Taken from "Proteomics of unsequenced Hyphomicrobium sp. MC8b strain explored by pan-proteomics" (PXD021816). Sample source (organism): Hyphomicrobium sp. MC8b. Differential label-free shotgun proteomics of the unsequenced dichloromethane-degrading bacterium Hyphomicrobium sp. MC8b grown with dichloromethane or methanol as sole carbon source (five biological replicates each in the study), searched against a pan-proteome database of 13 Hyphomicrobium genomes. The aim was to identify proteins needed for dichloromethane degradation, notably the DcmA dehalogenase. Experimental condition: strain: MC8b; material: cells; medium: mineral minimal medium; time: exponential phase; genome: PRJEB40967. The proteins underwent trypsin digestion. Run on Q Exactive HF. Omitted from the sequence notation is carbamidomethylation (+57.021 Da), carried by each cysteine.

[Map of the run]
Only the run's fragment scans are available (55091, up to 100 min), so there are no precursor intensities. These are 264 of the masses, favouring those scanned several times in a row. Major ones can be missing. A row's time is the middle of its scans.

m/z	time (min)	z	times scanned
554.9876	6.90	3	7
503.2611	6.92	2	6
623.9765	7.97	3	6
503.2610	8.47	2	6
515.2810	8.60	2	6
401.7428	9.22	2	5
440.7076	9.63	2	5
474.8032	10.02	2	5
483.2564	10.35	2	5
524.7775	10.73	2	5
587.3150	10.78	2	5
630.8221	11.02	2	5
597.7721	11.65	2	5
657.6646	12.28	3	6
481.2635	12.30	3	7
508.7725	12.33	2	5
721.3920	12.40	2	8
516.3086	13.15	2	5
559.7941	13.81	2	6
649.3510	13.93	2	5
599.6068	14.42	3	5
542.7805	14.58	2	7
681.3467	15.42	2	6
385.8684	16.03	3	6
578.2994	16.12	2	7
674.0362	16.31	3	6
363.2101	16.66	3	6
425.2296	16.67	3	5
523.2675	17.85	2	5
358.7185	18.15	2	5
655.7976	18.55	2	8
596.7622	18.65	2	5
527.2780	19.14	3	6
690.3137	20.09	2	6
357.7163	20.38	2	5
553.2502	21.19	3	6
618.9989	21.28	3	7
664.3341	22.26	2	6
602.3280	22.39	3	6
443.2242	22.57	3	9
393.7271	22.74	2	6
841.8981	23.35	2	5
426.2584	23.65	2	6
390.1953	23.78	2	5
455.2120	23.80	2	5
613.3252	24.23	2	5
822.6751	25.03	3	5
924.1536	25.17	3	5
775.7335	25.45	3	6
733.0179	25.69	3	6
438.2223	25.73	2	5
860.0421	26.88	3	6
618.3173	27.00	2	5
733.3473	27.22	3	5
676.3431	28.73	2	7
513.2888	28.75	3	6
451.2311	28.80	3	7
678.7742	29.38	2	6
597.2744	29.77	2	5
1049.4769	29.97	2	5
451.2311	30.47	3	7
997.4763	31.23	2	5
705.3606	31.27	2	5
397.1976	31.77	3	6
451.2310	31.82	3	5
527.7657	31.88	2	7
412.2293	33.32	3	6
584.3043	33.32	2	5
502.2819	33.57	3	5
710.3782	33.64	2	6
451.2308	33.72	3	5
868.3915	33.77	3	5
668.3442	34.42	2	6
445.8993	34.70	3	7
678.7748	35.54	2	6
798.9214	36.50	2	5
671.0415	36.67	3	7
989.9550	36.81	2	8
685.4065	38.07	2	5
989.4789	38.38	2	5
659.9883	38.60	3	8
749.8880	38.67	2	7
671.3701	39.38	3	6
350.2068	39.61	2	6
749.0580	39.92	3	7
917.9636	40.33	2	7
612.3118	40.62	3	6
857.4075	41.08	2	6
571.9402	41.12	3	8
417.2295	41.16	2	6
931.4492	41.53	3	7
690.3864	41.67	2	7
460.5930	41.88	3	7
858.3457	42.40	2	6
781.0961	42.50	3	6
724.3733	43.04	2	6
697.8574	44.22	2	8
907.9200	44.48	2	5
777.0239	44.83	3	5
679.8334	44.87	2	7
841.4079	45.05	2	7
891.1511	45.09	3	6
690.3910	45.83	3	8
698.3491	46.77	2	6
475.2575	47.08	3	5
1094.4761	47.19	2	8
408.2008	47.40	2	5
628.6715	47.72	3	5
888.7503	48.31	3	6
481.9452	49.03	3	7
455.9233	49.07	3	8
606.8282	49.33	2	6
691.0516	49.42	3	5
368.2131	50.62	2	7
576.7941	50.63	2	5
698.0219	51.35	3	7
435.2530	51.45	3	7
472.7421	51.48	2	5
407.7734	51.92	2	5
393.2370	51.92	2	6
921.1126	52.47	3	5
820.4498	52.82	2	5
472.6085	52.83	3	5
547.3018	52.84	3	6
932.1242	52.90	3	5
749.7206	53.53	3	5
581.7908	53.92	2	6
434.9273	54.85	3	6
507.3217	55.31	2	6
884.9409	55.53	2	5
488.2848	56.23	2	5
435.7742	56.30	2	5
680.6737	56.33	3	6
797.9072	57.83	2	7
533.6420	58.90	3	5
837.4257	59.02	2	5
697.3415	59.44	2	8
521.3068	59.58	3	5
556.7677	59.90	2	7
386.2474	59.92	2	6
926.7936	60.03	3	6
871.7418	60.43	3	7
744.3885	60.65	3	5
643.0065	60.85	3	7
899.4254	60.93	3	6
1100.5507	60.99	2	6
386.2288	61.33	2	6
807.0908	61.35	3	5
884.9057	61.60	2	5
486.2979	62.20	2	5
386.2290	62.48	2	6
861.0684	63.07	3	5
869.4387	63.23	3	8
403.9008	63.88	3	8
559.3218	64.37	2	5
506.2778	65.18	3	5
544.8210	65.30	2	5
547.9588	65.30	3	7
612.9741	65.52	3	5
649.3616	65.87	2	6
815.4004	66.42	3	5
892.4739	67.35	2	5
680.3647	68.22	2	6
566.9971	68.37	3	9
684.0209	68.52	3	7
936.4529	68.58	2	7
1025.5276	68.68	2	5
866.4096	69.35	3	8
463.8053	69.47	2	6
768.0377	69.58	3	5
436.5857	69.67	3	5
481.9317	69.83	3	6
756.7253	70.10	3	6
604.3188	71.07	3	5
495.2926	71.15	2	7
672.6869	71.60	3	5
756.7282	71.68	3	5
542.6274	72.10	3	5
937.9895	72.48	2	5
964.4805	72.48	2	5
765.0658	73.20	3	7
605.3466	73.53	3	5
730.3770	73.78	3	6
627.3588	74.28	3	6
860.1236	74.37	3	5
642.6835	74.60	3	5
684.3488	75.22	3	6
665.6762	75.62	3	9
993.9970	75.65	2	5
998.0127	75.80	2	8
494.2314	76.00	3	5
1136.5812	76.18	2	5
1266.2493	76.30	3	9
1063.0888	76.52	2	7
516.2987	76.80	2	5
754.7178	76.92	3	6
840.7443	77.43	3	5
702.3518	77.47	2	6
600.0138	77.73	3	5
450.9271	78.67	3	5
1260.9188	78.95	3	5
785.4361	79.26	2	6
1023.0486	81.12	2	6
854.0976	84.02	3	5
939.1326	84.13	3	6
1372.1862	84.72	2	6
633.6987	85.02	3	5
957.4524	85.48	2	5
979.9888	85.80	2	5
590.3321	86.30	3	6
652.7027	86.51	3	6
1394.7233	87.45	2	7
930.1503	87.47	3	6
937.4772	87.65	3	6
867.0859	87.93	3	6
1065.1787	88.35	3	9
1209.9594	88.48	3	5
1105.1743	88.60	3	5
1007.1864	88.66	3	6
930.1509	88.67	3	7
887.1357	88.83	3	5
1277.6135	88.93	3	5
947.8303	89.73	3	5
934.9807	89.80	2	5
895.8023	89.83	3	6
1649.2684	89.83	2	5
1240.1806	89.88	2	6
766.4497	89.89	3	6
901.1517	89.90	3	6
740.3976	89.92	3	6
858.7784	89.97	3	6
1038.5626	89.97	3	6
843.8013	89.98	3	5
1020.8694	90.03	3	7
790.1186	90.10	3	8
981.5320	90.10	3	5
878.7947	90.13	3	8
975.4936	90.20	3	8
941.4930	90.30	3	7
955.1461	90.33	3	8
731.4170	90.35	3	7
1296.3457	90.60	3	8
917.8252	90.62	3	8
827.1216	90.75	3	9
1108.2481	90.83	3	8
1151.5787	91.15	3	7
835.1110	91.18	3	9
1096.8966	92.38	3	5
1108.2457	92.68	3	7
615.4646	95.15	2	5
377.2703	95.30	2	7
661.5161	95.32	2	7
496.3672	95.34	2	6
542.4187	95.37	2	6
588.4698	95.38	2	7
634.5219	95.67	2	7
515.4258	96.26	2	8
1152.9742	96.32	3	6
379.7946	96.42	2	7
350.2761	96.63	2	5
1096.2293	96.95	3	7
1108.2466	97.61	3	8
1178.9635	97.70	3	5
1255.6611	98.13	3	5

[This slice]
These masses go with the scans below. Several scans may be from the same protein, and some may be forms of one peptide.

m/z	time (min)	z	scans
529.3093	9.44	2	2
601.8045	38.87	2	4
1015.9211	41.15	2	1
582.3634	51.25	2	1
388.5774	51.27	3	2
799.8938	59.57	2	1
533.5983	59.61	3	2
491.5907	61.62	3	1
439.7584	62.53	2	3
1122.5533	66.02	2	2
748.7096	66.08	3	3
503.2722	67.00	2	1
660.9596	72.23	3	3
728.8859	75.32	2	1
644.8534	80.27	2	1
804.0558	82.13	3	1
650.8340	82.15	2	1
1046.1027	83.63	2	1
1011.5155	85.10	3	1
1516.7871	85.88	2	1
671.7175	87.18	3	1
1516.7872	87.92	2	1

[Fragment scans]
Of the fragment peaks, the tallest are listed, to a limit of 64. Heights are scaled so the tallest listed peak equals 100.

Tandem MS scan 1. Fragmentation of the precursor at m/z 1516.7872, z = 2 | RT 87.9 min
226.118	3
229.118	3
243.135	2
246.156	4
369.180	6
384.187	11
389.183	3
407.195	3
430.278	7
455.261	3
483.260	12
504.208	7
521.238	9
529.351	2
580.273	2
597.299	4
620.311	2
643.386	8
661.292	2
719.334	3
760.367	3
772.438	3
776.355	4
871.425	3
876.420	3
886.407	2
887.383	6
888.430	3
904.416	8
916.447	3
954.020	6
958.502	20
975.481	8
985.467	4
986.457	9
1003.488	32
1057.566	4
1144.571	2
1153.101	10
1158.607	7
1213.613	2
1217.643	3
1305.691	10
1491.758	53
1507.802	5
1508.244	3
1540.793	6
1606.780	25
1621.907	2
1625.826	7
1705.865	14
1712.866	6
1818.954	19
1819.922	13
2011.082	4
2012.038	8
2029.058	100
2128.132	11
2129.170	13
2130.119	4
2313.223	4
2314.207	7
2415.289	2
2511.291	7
Proposed peptide: DKYNPTGQVPILVDGE[Methyl]FTVWE[Methyl]SVAIAR (confidence 30%) / something else (confidence 70%)
Peak annotations: 246.156 (y2), 430.278 (y4), 529.351 (y5), 1819.922 (y16), 2129.170 (y19), 2314.207 (y21), 2415.289 (y22), 407.195 (b3), 521.238 (b4), 719.334 (b6), 776.355 (b7), 904.416 (b8), 1003.488 (b9), 1213.613 (b11), 1540.793 (b14), 958.502 (y17-NH3^2+), 226.118 (b2-H2O), 389.183 (b3-H2O), 504.208 (b4-NH3), 886.407 (b8-H2O), 887.383 (b8-NH3), 985.467 (b9-H2O), 986.457 (b9-NH3), 876.420 (a8), 1507.802 (prec-H2O^2+), 384.187 (int(PTGQ))

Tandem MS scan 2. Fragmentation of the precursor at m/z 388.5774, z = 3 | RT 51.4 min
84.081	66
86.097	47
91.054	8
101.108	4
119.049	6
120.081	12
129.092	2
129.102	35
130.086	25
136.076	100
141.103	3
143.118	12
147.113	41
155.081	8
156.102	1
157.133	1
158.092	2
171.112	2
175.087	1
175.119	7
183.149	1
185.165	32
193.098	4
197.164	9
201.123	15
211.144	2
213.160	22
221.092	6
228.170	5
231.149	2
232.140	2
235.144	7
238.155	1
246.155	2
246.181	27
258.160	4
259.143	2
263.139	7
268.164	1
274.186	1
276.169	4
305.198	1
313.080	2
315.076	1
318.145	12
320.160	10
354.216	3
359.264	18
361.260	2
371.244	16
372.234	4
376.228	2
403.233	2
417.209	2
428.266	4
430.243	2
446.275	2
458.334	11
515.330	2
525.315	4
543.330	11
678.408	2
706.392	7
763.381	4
Proposed peptide: KFLPGYVLVK (confidence 99%)
Peak annotations: 147.113 (y1), 246.181 (y2), 359.264 (y3), 458.334 (y4), 678.408 (y6), 276.169 (b2), 543.330 (b5), 706.392 (b6), 403.233 (b7^2+), 129.102 (y1-H2O), 130.086 (y1-NH3), 228.170 (y2-H2O), 258.160 (b2-H2O), 259.143 (b2-NH3), 371.244 (b3-H2O), 235.144 (b4-NH3^2+), 525.315 (b5-H2O), 101.108 (a1), 361.260 (a3), 515.330 (a5), 155.081 (int(PG)), 183.149 (int(LP-CO)), 185.165 (int(VL-CO)), 193.098 (int(GY-CO)), 211.144 (int(LP)), 213.160 (int(VL)), 221.092 (int(GY)), 263.139 (int(YV)), 268.164 (int(LPG)), 318.145 (int(PGY)), 320.160 (int(GYV)), 417.209 (int(PGYV)), 84.081 (immonium K-NH3), 86.097 (immonium L/I), 120.081 (immonium F), 136.076 (immonium Y)

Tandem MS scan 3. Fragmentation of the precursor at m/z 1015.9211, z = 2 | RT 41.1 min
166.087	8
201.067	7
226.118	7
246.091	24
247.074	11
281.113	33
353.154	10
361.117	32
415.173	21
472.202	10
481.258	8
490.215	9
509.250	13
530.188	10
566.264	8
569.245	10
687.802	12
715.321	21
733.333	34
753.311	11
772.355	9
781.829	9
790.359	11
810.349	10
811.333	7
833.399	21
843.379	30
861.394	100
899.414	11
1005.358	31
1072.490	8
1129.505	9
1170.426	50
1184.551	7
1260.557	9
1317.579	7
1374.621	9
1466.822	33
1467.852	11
Proposed peptide: KDAGHSHGAPGGGMGGMGGMDF (confidence 99%)
Peak annotations: 166.087 (y1), 281.113 (y2), 1170.426 (y13), 509.250 (b5), 733.333 (b7), 790.359 (b8), 861.394 (b9), 1072.490 (b12), 1129.505 (b13), 1260.557 (b14), 1317.579 (b15), 1374.621 (b16), 687.802 (b16^2+), 753.311 (b17^2+), 781.829 (b18^2+), 810.349 (b19^2+), 226.118 (b2-H2O), 715.321 (b7-H2O), 772.355 (b8-H2O), 843.379 (b9-H2O), 833.399 (a9), 246.091 (int(GGM)), 247.074 (int(MD)), 353.154 (int(AGHS)), 361.117 (int(GGMD))

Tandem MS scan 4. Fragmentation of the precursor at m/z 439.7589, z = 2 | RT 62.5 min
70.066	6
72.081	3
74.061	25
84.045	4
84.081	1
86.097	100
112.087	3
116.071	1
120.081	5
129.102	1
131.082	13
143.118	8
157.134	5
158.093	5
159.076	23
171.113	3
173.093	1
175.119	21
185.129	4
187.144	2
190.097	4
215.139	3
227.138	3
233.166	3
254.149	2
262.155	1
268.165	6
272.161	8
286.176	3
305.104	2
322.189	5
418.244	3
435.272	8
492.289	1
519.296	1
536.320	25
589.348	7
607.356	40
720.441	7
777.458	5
Proposed peptide: SAITAFLR (confidence 40%) / SAIATFLR (confidence 20%) / something else (confidence 40%)
The order of two neighbouring residues is in doubt.
Peak annotations for the leading candidate: 175.119 (y1), 435.272 (y3), 607.356 (y5), 720.441 (y6), 159.076 (b2), 272.161 (b3), 158.093 (y1-NH3), 418.244 (y3-NH3), 589.348 (y5-H2O), 254.149 (b3-H2O), 131.082 (a2), 157.134 (int(AI-CO)), 173.093 (int(TA)), 185.129 (int(AI)), 187.144 (int(IT-CO)), 215.139 (int(IT)), 268.165 (int(AIT-H2O)), 286.176 (int(AIT)), 74.061 (immonium T), 86.097 (immonium L/I), 112.087 (immonium R-NH3), 120.081 (immonium F)

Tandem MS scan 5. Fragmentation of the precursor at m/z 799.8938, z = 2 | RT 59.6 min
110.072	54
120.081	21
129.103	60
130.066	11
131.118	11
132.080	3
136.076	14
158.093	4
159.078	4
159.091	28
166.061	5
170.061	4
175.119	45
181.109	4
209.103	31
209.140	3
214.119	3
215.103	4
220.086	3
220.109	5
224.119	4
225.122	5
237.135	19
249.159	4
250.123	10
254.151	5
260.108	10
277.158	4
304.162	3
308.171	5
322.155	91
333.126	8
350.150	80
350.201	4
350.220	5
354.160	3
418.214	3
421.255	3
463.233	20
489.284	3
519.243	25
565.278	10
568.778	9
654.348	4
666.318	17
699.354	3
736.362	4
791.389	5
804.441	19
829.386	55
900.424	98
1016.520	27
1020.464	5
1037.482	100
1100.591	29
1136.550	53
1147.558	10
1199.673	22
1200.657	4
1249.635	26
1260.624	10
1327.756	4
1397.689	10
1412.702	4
Proposed peptide: WYIVHAYTNFER (confidence 99%)
Peak annotations: 175.119 (y1), 304.162 (y2), 565.278 (y4), 666.318 (y5), 829.386 (y6), 900.424 (y7), 1037.482 (y8), 519.243 (y8^2+), 1136.550 (y9), 568.778 (y9^2+), 1249.635 (y10), 1412.702 (y11), 350.150 (b2), 463.233 (b3), 699.354 (b5), 158.093 (y1-NH3), 1020.464 (y8-NH3), 322.155 (a2), 791.389 (prec-NH3^2+), 181.109 (int(HA-CO)), 209.103 (int(HA)), 209.140 (int(VH-CO)), 237.135 (int(VH)), 308.171 (int(VHA)), 350.220 (int(IVH)), 421.255 (int(IVHA)), 110.072 (immonium H), 120.081 (immonium F), 136.076 (immonium Y), 159.091 (immonium W)

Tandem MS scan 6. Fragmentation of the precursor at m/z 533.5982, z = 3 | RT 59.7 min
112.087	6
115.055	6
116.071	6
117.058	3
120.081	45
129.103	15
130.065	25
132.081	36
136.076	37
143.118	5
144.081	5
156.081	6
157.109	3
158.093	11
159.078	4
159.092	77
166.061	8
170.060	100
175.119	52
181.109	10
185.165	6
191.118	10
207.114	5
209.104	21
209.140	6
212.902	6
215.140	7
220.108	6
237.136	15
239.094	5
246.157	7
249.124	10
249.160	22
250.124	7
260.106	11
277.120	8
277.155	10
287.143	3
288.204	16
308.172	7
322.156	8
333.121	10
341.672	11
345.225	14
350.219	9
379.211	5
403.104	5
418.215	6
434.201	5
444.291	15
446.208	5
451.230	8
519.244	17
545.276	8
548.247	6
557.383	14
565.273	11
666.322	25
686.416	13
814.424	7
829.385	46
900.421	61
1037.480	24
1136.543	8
Same neutral mass as scan 5, in a different charge state and at about the same time. Recurring here: that scan's y1, y4, y5, y6, y7, y8, y8^2+ and y9.
Proposed peptide: WYIVHAYTNFER (confidence 99%)
Peak annotations: 175.119 (y1), 451.230 (y3), 565.273 (y4), 666.322 (y5), 829.385 (y6), 900.421 (y7), 1037.480 (y8), 519.244 (y8^2+), 1136.543 (y9), 157.109 (y1-H2O), 158.093 (y1-NH3), 434.201 (y3-NH3), 548.247 (y4-NH3), 322.156 (a2), 181.109 (int(HA-CO)), 209.104 (int(HA)), 209.140 (int(VH-CO)), 237.136 (int(VH)), 249.124 (int(FE-CO)), 249.160 (int(YI-CO)), 277.120 (int(FE)), 277.155 (int(YI)), 308.172 (int(VHA)), 350.219 (int(IVH)), 112.087 (immonium R-NH3), 120.081 (immonium F), 136.076 (immonium Y), 159.092 (immonium W)

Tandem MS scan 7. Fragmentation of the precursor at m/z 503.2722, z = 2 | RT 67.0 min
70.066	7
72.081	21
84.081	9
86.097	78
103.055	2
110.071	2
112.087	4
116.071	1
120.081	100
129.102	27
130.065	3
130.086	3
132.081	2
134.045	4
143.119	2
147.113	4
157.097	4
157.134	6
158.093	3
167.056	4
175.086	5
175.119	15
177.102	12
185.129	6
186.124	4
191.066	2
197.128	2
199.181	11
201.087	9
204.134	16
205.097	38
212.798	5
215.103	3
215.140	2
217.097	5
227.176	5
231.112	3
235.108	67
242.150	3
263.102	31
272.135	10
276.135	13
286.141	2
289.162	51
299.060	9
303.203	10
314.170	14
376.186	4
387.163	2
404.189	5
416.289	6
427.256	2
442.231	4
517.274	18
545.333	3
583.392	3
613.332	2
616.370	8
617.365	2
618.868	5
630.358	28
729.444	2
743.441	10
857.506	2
Proposed peptide: no reliable match

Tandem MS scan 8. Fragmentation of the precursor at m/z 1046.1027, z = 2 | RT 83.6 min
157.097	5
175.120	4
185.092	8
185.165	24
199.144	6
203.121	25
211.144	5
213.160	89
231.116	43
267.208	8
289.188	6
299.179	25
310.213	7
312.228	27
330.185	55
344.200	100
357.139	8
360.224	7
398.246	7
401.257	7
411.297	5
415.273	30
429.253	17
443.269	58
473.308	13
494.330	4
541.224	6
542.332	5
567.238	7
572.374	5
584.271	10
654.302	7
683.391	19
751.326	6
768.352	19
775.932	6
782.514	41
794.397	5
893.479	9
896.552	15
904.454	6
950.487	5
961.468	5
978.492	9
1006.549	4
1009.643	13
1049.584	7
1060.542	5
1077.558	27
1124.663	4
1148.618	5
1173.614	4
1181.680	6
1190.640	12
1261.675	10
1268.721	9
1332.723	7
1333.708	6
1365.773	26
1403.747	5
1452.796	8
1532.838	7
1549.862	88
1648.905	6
Proposed peptide: IVMVVPSP[Oxidation]GGELNPLVLAAAK (confidence 35%) / something else (confidence 65%)
Peak annotations: 289.188 (y3), 360.224 (y4), 473.308 (y5), 572.374 (y6), 782.514 (y8), 896.552 (y9), 1009.643 (y10), 1365.773 (y14), 683.391 (y14^2+), 1452.796 (y15), 1549.862 (y16), 213.160 (b2), 344.200 (b3), 443.269 (b4), 542.332 (b5), 1532.838 (y16-NH3), 185.165 (a2), 415.273 (a4), 157.097 (int(PS-CO)), 185.092 (int(PS)), 199.144 (int(VV)), 203.121 (int(VM-CO)), 211.144 (int(PL)), 231.116 (int(VM)), 310.213 (int(PLV)), 330.185 (int(VMV)), 357.139 (int(P[Oxidation]GGE)), 429.253 (int(VMVV)), 494.330 (int(PLVLA)), 541.224 (int(PSP[Oxidation]GGE)), 584.271 (int(P[Oxidation]GGELN))

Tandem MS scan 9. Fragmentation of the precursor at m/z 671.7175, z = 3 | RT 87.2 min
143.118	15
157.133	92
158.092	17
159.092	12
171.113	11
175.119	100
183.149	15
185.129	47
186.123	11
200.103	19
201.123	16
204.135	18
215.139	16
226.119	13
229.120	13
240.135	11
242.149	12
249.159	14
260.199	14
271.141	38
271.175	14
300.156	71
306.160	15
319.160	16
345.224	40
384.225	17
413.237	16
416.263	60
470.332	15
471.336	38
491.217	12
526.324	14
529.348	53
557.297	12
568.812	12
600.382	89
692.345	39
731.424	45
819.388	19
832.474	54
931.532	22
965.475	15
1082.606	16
Proposed peptide: AIDIIAKELDVTMALAGIR (confidence 99%)
Peak annotations: 175.119 (y1), 345.224 (y3), 416.263 (y4), 529.348 (y5), 600.382 (y6), 731.424 (y7), 832.474 (y8), 931.532 (y9), 185.129 (b2), 300.156 (b3), 413.237 (b4), 526.324 (b5), 1082.606 (b10), 158.092 (y1-NH3), 271.175 (y2-NH3), 157.133 (a2), 143.118 (int(GI-CO)), 171.113 (int(GI)), 201.123 (int(VT)), 229.120 (int(ID)), 242.149 (int(LAG))

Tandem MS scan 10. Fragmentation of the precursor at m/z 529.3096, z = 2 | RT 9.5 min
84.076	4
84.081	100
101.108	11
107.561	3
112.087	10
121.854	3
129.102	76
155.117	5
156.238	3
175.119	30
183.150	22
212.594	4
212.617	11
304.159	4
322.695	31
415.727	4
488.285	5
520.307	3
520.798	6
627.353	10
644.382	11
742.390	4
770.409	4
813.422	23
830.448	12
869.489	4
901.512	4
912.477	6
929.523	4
Proposed peptide: KVADAIRER (confidence 99%)
Peak annotations: 175.119 (y1), 304.159 (y2), 644.382 (y5), 322.695 (y5^2+), 830.448 (y7), 415.727 (y7^2+), 929.523 (y8), 627.353 (y5-NH3), 742.390 (y6-NH3), 813.422 (y7-NH3), 912.477 (y8-NH3), 101.108 (a1), 520.307 (prec-H2O^2+), 520.798 (prec-NH3^2+), 84.081 (immonium K-NH3), 112.087 (immonium R-NH3)

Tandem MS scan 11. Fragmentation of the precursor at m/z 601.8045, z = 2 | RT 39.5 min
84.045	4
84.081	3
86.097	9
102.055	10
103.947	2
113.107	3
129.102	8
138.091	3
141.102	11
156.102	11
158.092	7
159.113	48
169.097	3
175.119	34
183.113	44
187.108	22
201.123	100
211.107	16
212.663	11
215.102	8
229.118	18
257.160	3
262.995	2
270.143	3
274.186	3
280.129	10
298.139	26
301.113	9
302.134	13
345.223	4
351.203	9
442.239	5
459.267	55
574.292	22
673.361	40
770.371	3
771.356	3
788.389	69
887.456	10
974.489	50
Proposed peptide: EVSVDVDNAVR (confidence 99%)
Peak annotations: 175.119 (y1), 274.186 (y2), 345.223 (y3), 459.267 (y4), 574.292 (y5), 673.361 (y6), 788.389 (y7), 887.456 (y8), 974.489 (y9), 229.118 (b2), 158.092 (y1-NH3), 257.160 (y2-NH3), 442.239 (y4-NH3), 770.371 (y7-H2O), 771.356 (y7-NH3), 211.107 (b2-H2O), 298.139 (b3-H2O), 102.055 (a1), 201.123 (a2), 159.113 (int(VS-CO)), 169.097 (int(VS-H2O)), 187.108 (int(VS)), 215.102 (int(VD)), 301.113 (int(DNA)), 302.134 (int(SVD)), 84.045 (immonium E-H2O)

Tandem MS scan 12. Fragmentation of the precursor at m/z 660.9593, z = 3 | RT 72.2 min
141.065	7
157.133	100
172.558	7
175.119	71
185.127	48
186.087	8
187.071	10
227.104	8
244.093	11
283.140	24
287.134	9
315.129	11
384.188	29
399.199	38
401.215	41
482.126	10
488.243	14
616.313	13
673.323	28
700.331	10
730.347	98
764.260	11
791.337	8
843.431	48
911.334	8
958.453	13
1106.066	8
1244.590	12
Proposed peptide: none found

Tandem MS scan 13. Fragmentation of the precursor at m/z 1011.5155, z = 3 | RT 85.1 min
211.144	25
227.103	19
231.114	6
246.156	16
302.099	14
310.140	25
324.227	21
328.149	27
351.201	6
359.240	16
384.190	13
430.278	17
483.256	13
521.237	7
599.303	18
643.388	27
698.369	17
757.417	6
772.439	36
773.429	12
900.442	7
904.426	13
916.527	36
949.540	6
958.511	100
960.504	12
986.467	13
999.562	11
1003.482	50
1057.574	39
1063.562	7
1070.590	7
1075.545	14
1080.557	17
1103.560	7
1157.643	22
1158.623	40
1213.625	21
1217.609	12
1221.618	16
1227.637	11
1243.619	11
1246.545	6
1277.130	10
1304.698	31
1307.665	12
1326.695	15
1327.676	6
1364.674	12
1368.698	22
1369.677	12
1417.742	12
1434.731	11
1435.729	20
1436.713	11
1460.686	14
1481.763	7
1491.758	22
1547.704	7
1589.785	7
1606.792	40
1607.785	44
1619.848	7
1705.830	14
Proposed peptide: DKYNPTGQVPILVDGEFTVWES[Formyl]VAIAR (confidence 35%) / something else (confidence 65%)
Peak annotations: 246.156 (y2), 359.240 (y3), 430.278 (y4), 773.429 (y7), 1435.729 (y12), 1607.785 (y14), 521.237 (b4), 904.426 (b8), 1003.482 (b9), 1213.625 (b11), 1326.695 (b12), 1589.785 (y14-H2O), 958.511 (y17-NH3^2+), 1304.698 (y24-H2O^2+), 227.103 (b2-NH3), 986.467 (b9-NH3), 1243.619 (b22-H2O^2+), 302.099 (int(DGE)), 324.227 (int(PIL)), 384.190 (int(PTGQ)), 483.256 (int(PTGQV))

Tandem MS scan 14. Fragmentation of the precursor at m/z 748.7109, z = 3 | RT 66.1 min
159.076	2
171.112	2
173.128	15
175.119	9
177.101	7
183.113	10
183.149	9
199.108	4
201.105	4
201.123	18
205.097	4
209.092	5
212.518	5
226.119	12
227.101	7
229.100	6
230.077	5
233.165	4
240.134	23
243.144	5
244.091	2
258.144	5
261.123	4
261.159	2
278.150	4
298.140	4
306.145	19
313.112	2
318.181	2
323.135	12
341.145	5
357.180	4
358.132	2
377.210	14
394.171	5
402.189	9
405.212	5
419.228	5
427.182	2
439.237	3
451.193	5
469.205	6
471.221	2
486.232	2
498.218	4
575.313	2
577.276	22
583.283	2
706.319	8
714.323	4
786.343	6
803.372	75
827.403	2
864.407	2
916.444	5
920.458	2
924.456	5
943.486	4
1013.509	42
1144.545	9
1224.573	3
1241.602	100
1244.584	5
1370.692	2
Proposed peptide: VTGFLGADNKPMPIPEAEAMR (confidence 99%)
Peak annotations: 175.119 (y1), 577.276 (y5), 706.319 (y6), 803.372 (y7), 402.189 (y7^2+), 916.444 (y8), 1013.509 (y9), 1144.545 (y10), 1241.602 (y11), 920.458 (y17^2+), 201.123 (b2), 258.144 (b3), 405.212 (b4), 575.313 (b6), 786.343 (y7-NH3), 1224.573 (y11-NH3), 183.113 (b2-H2O), 240.134 (b3-H2O), 173.128 (a2), 159.076 (int(TG)), 171.112 (int(LG)), 177.101 (int(GF-CO)), 199.108 (int(PE-CO)), 201.105 (int(PM-CO)), 205.097 (int(GF)), 209.092 (int(PE-H2O)), 227.101 (int(PE)), 229.100 (int(PM)), 230.077 (int(DN)), 233.165 (int(FL-CO)), 243.144 (int(NK)), 244.091 (int(GAD)), 261.159 (int(FL)), 298.140 (int(PEA)), 306.145 (int(TGF)), 318.181 (int(GFL)), 358.132 (int(GADN)), 419.228 (int(TGFL)), 427.182 (int(PEAE)), 439.237 (int(PMPI)), 498.218 (int(PEAEA))

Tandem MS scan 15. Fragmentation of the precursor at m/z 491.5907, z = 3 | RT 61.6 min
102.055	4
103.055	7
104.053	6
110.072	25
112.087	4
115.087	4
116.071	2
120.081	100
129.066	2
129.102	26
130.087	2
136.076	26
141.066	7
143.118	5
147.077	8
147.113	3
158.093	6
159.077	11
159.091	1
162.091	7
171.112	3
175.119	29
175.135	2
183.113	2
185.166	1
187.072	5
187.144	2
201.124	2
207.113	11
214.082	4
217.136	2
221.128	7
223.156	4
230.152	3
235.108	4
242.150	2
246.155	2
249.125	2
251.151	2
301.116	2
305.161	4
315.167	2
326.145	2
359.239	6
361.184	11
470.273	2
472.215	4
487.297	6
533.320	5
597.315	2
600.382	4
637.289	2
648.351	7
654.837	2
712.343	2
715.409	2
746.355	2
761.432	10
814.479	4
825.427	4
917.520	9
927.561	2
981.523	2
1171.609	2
Proposed peptide: FSSGLGVLDFM[Oxidation]KR (confidence 98%)
Peak annotations: 175.119 (y1), 597.315 (y4), 712.343 (y5), 825.427 (y6), 981.523 (y8), 235.108 (b2), 158.093 (y1-NH3), 533.320 (y4-CH4SO), 761.432 (y6-CH4SO), 917.520 (y8-CH4SO), 654.837 (y12-NH3^2+), 207.113 (a2), 143.118 (int(GL-CO)), 171.112 (int(GL)), 315.167 (int(SGLG)), 104.053 (immonium M), 112.087 (immonium R-NH3), 120.081 (immonium F)

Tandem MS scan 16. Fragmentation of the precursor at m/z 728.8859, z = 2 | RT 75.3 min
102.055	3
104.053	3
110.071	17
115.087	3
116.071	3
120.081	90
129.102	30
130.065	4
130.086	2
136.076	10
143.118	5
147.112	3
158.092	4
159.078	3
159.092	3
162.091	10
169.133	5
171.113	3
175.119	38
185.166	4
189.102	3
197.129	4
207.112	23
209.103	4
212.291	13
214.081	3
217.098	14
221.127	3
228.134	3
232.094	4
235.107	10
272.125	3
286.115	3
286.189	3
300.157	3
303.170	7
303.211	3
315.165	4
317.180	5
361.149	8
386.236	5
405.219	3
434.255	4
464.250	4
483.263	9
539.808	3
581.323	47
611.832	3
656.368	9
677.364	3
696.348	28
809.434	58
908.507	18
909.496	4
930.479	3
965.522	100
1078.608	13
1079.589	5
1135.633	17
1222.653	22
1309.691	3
Relative to scan 15, this peptide measures about 15.99 Da lighter. The peaks in common include that scan's b2 and y1. Shifted by that mass: scan 15's y4 to 581.323, y5 to 696.348, y6 to 809.434, y8 to 965.522.
Proposed peptide: FSSGLGVLDFMKR (confidence 99%)
Peak annotations: 175.119 (y1), 303.211 (y2), 434.255 (y3), 581.323 (y4), 696.348 (y5), 809.434 (y6), 405.219 (y6^2+), 908.507 (y7), 965.522 (y8), 483.263 (y8^2+), 1078.608 (y9), 539.808 (y9^2+), 1135.633 (y10), 1222.653 (y11), 611.832 (y11^2+), 1309.691 (y12), 235.107 (b2), 158.092 (y1-NH3), 286.189 (y2-NH3), 217.098 (b2-H2O), 361.149 (b4-H2O), 207.112 (a2), 143.118 (int(GL-CO)), 171.113 (int(GL)), 214.081 (int(SSG-H2O)), 228.134 (int(GLG)), 232.094 (int(SSG)), 315.165 (int(SGLG)), 104.053 (immonium M), 120.081 (immonium F)

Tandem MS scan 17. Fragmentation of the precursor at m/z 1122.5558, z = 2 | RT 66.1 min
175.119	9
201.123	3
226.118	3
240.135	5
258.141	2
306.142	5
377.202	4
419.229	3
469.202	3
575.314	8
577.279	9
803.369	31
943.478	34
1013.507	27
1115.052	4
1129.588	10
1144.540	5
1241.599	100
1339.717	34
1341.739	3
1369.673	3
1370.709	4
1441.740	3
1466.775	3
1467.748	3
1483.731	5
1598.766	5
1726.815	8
Same neutral mass as scan 14, at another charge and at about the same time. The peaks in common include scan 14's b3, b6, y1, y5, y7, y9, y10 and y11.
Proposed peptide: VTGFLGADNKPMPIPEAEAMR (confidence 90%)
Peak annotations: 175.119 (y1), 377.202 (y3), 577.279 (y5), 803.369 (y7), 1013.507 (y9), 1144.540 (y10), 1241.599 (y11), 1369.673 (y12), 1483.731 (y13), 1598.766 (y14), 1726.815 (y16), 201.123 (b2), 258.141 (b3), 575.314 (b6), 1441.740 (b14), 240.135 (b3-H2O), 306.142 (int(TGF)), 419.229 (int(TGFL))

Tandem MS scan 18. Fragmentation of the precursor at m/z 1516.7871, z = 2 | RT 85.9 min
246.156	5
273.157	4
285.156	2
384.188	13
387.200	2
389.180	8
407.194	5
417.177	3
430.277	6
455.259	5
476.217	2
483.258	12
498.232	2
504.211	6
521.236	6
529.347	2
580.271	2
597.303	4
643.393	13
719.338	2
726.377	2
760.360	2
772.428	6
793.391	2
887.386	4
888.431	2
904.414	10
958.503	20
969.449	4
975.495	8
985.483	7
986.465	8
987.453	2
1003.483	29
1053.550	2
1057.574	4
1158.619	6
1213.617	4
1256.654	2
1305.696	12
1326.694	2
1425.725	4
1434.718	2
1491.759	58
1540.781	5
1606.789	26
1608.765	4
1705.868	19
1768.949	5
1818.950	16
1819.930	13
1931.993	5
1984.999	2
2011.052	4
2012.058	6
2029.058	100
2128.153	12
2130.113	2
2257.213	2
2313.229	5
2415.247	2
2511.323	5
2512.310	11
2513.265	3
Proposed peptide: DKYNPTGQVPILVDGE[Methyl]FTVWE[Methyl]SVAIAR (confidence 50%) / DKYNPTGQVPILVD[Methyl]GE[Methyl]FTVWESVAIAR (confidence 30%) / something else (confidence 20%)
The peaks do not settle the modification site.
Peak annotations for the leading candidate: 246.156 (y2), 430.277 (y4), 529.347 (y5), 1819.930 (y16), 2257.213 (y20), 2415.247 (y22), 2512.310 (y23), 1256.654 (y23^2+), 407.194 (b3), 521.236 (b4), 719.338 (b6), 904.414 (b8), 1003.483 (b9), 1213.617 (b11), 1326.694 (b12), 1540.781 (b14), 958.503 (y17-NH3^2+), 2012.058 (y18-H2O), 389.180 (b3-H2O), 504.211 (b4-NH3), 887.386 (b8-NH3), 985.483 (b9-H2O), 986.465 (b9-NH3), 285.156 (int(GQV)), 384.188 (int(PTGQ)), 387.200 (int(TVW)), 417.177 (int(WE[Methyl]S)), 483.258 (int(PTGQV))

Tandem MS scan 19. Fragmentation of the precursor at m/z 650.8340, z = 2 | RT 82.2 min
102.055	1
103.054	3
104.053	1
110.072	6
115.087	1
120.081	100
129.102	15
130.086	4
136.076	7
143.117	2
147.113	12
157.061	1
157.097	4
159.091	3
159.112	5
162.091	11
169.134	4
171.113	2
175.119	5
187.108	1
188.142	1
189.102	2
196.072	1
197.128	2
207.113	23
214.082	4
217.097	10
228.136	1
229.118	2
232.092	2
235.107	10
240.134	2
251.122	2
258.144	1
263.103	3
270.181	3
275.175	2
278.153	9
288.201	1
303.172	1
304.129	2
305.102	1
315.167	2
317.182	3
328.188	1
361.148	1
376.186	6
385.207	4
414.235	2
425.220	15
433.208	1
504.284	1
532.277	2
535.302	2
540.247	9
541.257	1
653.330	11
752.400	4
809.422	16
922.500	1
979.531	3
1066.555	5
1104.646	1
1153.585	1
Relative to scan 16, this peptide measures about 156.10 Da lighter. Shared peaks include that scan's b2. Moved by the same mass: scan 16's y2 to 147.113 (y1 here), y3 to 278.153 (y2 here), y4 to 425.220 (y3 here), y5 to 540.247 (y4 here), y6 to 653.330 (y5 here).
Proposed peptide: FSSGLGVLDFMK (confidence 99%)
Peak annotations: 147.113 (y1), 278.153 (y2), 425.220 (y3), 540.247 (y4), 653.330 (y5), 752.400 (y6), 809.422 (y7), 922.500 (y8), 979.531 (y9), 1066.555 (y10), 1153.585 (y11), 235.107 (b2), 129.102 (y1-H2O), 130.086 (y1-NH3), 217.097 (b2-H2O), 304.129 (b3-H2O), 361.148 (b4-H2O), 207.113 (a2), 143.117 (int(GL-CO)), 157.097 (int(GV)), 171.113 (int(GL)), 214.082 (int(SSG-H2O)), 228.136 (int(GLG)), 229.118 (int(LD)), 232.092 (int(SSG)), 240.134 (int(SGL-H2O)), 258.144 (int(SGL)), 263.103 (int(DF)), 270.181 (int(LGV)), 315.167 (int(SGLG)), 328.188 (int(VLD)), 376.186 (int(LDF)), 385.207 (int(GVLD)), 104.053 (immonium M), 120.081 (immonium F)

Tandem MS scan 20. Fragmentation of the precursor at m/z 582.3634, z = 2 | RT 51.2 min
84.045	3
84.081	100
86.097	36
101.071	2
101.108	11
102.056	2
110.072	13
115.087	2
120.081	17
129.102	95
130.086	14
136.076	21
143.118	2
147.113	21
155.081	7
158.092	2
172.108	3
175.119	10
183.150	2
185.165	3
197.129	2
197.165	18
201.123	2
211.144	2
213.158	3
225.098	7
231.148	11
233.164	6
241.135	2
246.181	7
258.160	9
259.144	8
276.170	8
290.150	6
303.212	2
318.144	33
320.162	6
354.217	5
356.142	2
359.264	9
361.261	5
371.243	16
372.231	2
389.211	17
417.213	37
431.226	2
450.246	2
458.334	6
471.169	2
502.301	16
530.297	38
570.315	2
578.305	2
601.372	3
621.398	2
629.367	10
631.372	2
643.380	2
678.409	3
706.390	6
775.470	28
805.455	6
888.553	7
The same neutral mass as scan 2, at another charge and at about the same time. The peaks in common include that scan's b2, b6, y1, y2, y3 and y4.
Proposed peptide: KFLPGYVLVK (confidence 99%)
Peak annotations: 147.113 (y1), 246.181 (y2), 359.264 (y3), 458.334 (y4), 621.398 (y5), 775.470 (y7), 888.553 (y8), 276.170 (b2), 706.390 (b6), 805.455 (b7), 129.102 (y1-H2O), 130.086 (y1-NH3), 258.160 (b2-H2O), 259.144 (b2-NH3), 371.243 (b3-H2O), 372.231 (b3-NH3), 101.108 (a1), 361.261 (a3), 318.144 (int(PGY)), 320.162 (int(GYV)), 417.213 (int(PGYV)), 431.226 (int(LPGY)), 530.297 (int(PGYVL)), 629.367 (int(PGYVLV)), 84.081 (immonium K-NH3), 86.097 (immonium L/I), 120.081 (immonium F), 136.076 (immonium Y)

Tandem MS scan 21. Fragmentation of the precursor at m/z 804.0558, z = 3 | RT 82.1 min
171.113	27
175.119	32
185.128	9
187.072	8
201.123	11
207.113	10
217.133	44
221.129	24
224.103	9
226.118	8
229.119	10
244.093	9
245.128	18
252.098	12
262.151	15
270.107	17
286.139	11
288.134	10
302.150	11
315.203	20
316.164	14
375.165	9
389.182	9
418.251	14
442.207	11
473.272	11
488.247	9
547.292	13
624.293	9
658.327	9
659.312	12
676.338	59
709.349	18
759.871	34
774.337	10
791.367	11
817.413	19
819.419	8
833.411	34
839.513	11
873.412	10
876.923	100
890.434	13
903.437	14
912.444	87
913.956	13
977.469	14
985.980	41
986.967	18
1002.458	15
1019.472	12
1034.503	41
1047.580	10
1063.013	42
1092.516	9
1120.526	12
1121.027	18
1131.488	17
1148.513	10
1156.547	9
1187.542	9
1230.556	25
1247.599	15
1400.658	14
Proposed peptide: VADGPFASFTGIVEEVDEERSR (confidence 99%)
Peak annotations: 175.119 (y1), 262.151 (y2), 418.251 (y3), 547.292 (y4), 676.338 (y5), 791.367 (y6), 890.434 (y7), 1019.472 (y8), 1148.513 (y9), 1247.599 (y10), 624.293 (y10^2+), 709.349 (y12^2+), 759.871 (y13^2+), 833.411 (y14^2+), 876.923 (y15^2+), 912.444 (y16^2+), 985.980 (y17^2+), 1034.503 (y18^2+), 1063.013 (y19^2+), 1120.526 (y20^2+), 171.113 (b2), 286.139 (b3), 658.327 (b7), 245.128 (y2-NH3), 659.312 (y5-NH3), 774.337 (y6-NH3), 873.412 (y7-NH3), 1002.458 (y8-NH3), 1131.488 (y9-NH3), 1230.556 (y10-NH3), 1400.658 (y12-NH3), 903.437 (y16-H2O^2+), 977.469 (y17-NH3^2+), 187.072 (int(AD)), 201.123 (int(VE-CO)), 229.119 (int(VE)), 244.093 (int(ADG)), 270.107 (int(DGP)), 302.150 (int(GPF)), 316.164 (int(PFA)), 1121.027 (y20^2+ isotope)

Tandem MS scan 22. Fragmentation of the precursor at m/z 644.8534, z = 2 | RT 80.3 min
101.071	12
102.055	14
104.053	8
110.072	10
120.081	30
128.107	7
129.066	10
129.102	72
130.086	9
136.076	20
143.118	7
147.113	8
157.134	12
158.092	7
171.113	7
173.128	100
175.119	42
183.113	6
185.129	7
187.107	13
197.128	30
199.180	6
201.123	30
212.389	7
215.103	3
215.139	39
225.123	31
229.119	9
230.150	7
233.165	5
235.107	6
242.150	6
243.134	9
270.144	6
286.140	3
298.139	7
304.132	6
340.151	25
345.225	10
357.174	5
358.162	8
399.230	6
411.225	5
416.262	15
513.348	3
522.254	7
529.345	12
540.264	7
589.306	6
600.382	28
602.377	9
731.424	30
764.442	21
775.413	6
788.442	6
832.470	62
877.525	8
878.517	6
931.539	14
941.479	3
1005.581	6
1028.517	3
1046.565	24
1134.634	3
Compared with scan 9, the neutral mass is about 724.44 Da lighter. The peaks in common include that scan's y1, y3, y4, y5, y6, y7, y8 and y9. Shifted by that mass: scan 9's b10 to 358.162 (b3 here).
Proposed peptide: ELDVTMALAGIR (confidence 80%) / ELDVTMALAGLR (confidence 15%)
Leucine and isoleucine cannot be told apart here.
Peak annotations for the leading candidate: 175.119 (y1), 345.225 (y3), 416.262 (y4), 529.345 (y5), 600.382 (y6), 731.424 (y7), 832.470 (y8), 931.539 (y9), 1046.565 (y10), 243.134 (b2), 358.162 (b3), 158.092 (y1-NH3), 399.230 (y4-NH3), 225.123 (b2-H2O), 340.151 (b3-H2O), 540.264 (b5-H2O), 102.055 (a1), 215.139 (a2), 101.071 (int(AG-CO)), 129.066 (int(AG)), 143.118 (int(GI-CO)), 157.134 (int(AL-CO)), 171.113 (int(GI)), 173.128 (int(VT-CO)), 183.113 (int(VT-H2O)), 185.129 (int(AL)), 187.107 (int(DV-CO)), 201.123 (int(VT)), 215.103 (int(DV)), 229.119 (int(LD)), 242.150 (int(LAG)), 304.132 (int(TMA)), 104.053 (immonium M)

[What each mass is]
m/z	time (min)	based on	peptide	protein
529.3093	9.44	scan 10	KVADAIRER	nusG
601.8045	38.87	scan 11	EVSVDVDNAVR	hisD
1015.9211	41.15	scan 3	KDAGHSHGAPGGGMGGMGGMDF	-
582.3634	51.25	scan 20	KFLPGYVLVK	nusG
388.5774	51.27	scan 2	KFLPGYVLVK	nusG
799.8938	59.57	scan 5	WYIVHAYTNFER	nusG
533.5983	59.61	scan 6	WYIVHAYTNFER	nusG
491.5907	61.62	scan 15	FSSGLGVLDFM[Oxidation]KR	hisD
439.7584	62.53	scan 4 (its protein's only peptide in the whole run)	SAITAFLR (only a guess)	Cytochrome-c peroxidase (N0B1E8), if the peptide is right (rests on one peptide)
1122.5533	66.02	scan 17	VTGFLGADNKPMPIPEAEAMR	nusG
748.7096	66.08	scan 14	VTGFLGADNKPMPIPEAEAMR	nusG
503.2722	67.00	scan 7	unassigned	-
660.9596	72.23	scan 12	unassigned	-
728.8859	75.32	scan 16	FSSGLGVLDFMKR	hisD
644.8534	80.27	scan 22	ELDVTMALAGIR (I or L uncertain)	FMN-dependent alpha-hydroxy acid dehydrogenase (N0B4D4)
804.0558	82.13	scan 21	VADGPFASFTGIVEEVDEERSR	nusG
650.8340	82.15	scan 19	FSSGLGVLDFMK	hisD
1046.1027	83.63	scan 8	IVMVVPSP[Oxidation]GGELNPLVLAAAK (only a guess)	hisD, if the peptide is right
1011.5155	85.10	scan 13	DKYNPTGQVPILVDGEFTVWES[Formyl]VAIAR (only a guess)	-
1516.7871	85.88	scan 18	DKYNPTGQVPILVDGE[Methyl]FTVWE[Methyl]SVAIAR (only a guess)	-
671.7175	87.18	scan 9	AIDIIAKELDVTMALAGIR	FMN-dependent alpha-hydroxy acid dehydrogenase (N0B4D4)
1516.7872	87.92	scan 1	DKYNPTGQVPILVDGE[Methyl]FTVWE[Methyl]SVAIAR (only a guess)	-

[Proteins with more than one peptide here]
- Scans 2, 5, 6, 10, 14, 17, 20 and 21: 5 peptides of Transcription termination/antitermination protein NusG (nusG, A0A1I7NDA0, Hyphomicrobium facile). These scans cover residues 18-38, 72-81, 98-118 and 144-165 of its 191 residues.
- Scans 9 and 22: 2 peptides of FMN-dependent alpha-hydroxy acid dehydrogenase (HYPDE_30993, N0B4D4, Hyphomicrobium denitrificans). These scans cover residues 350-368 of its 382 residues.
- Scans 11, 15, 16 and 19: 3 peptides of Histidinol dehydrogenase (hisD, N0BFA0, Hyphomicrobium denitrificans). These scans cover residues 25-35 and 378-390 of its 432 residues. Scan 8 may belong here too.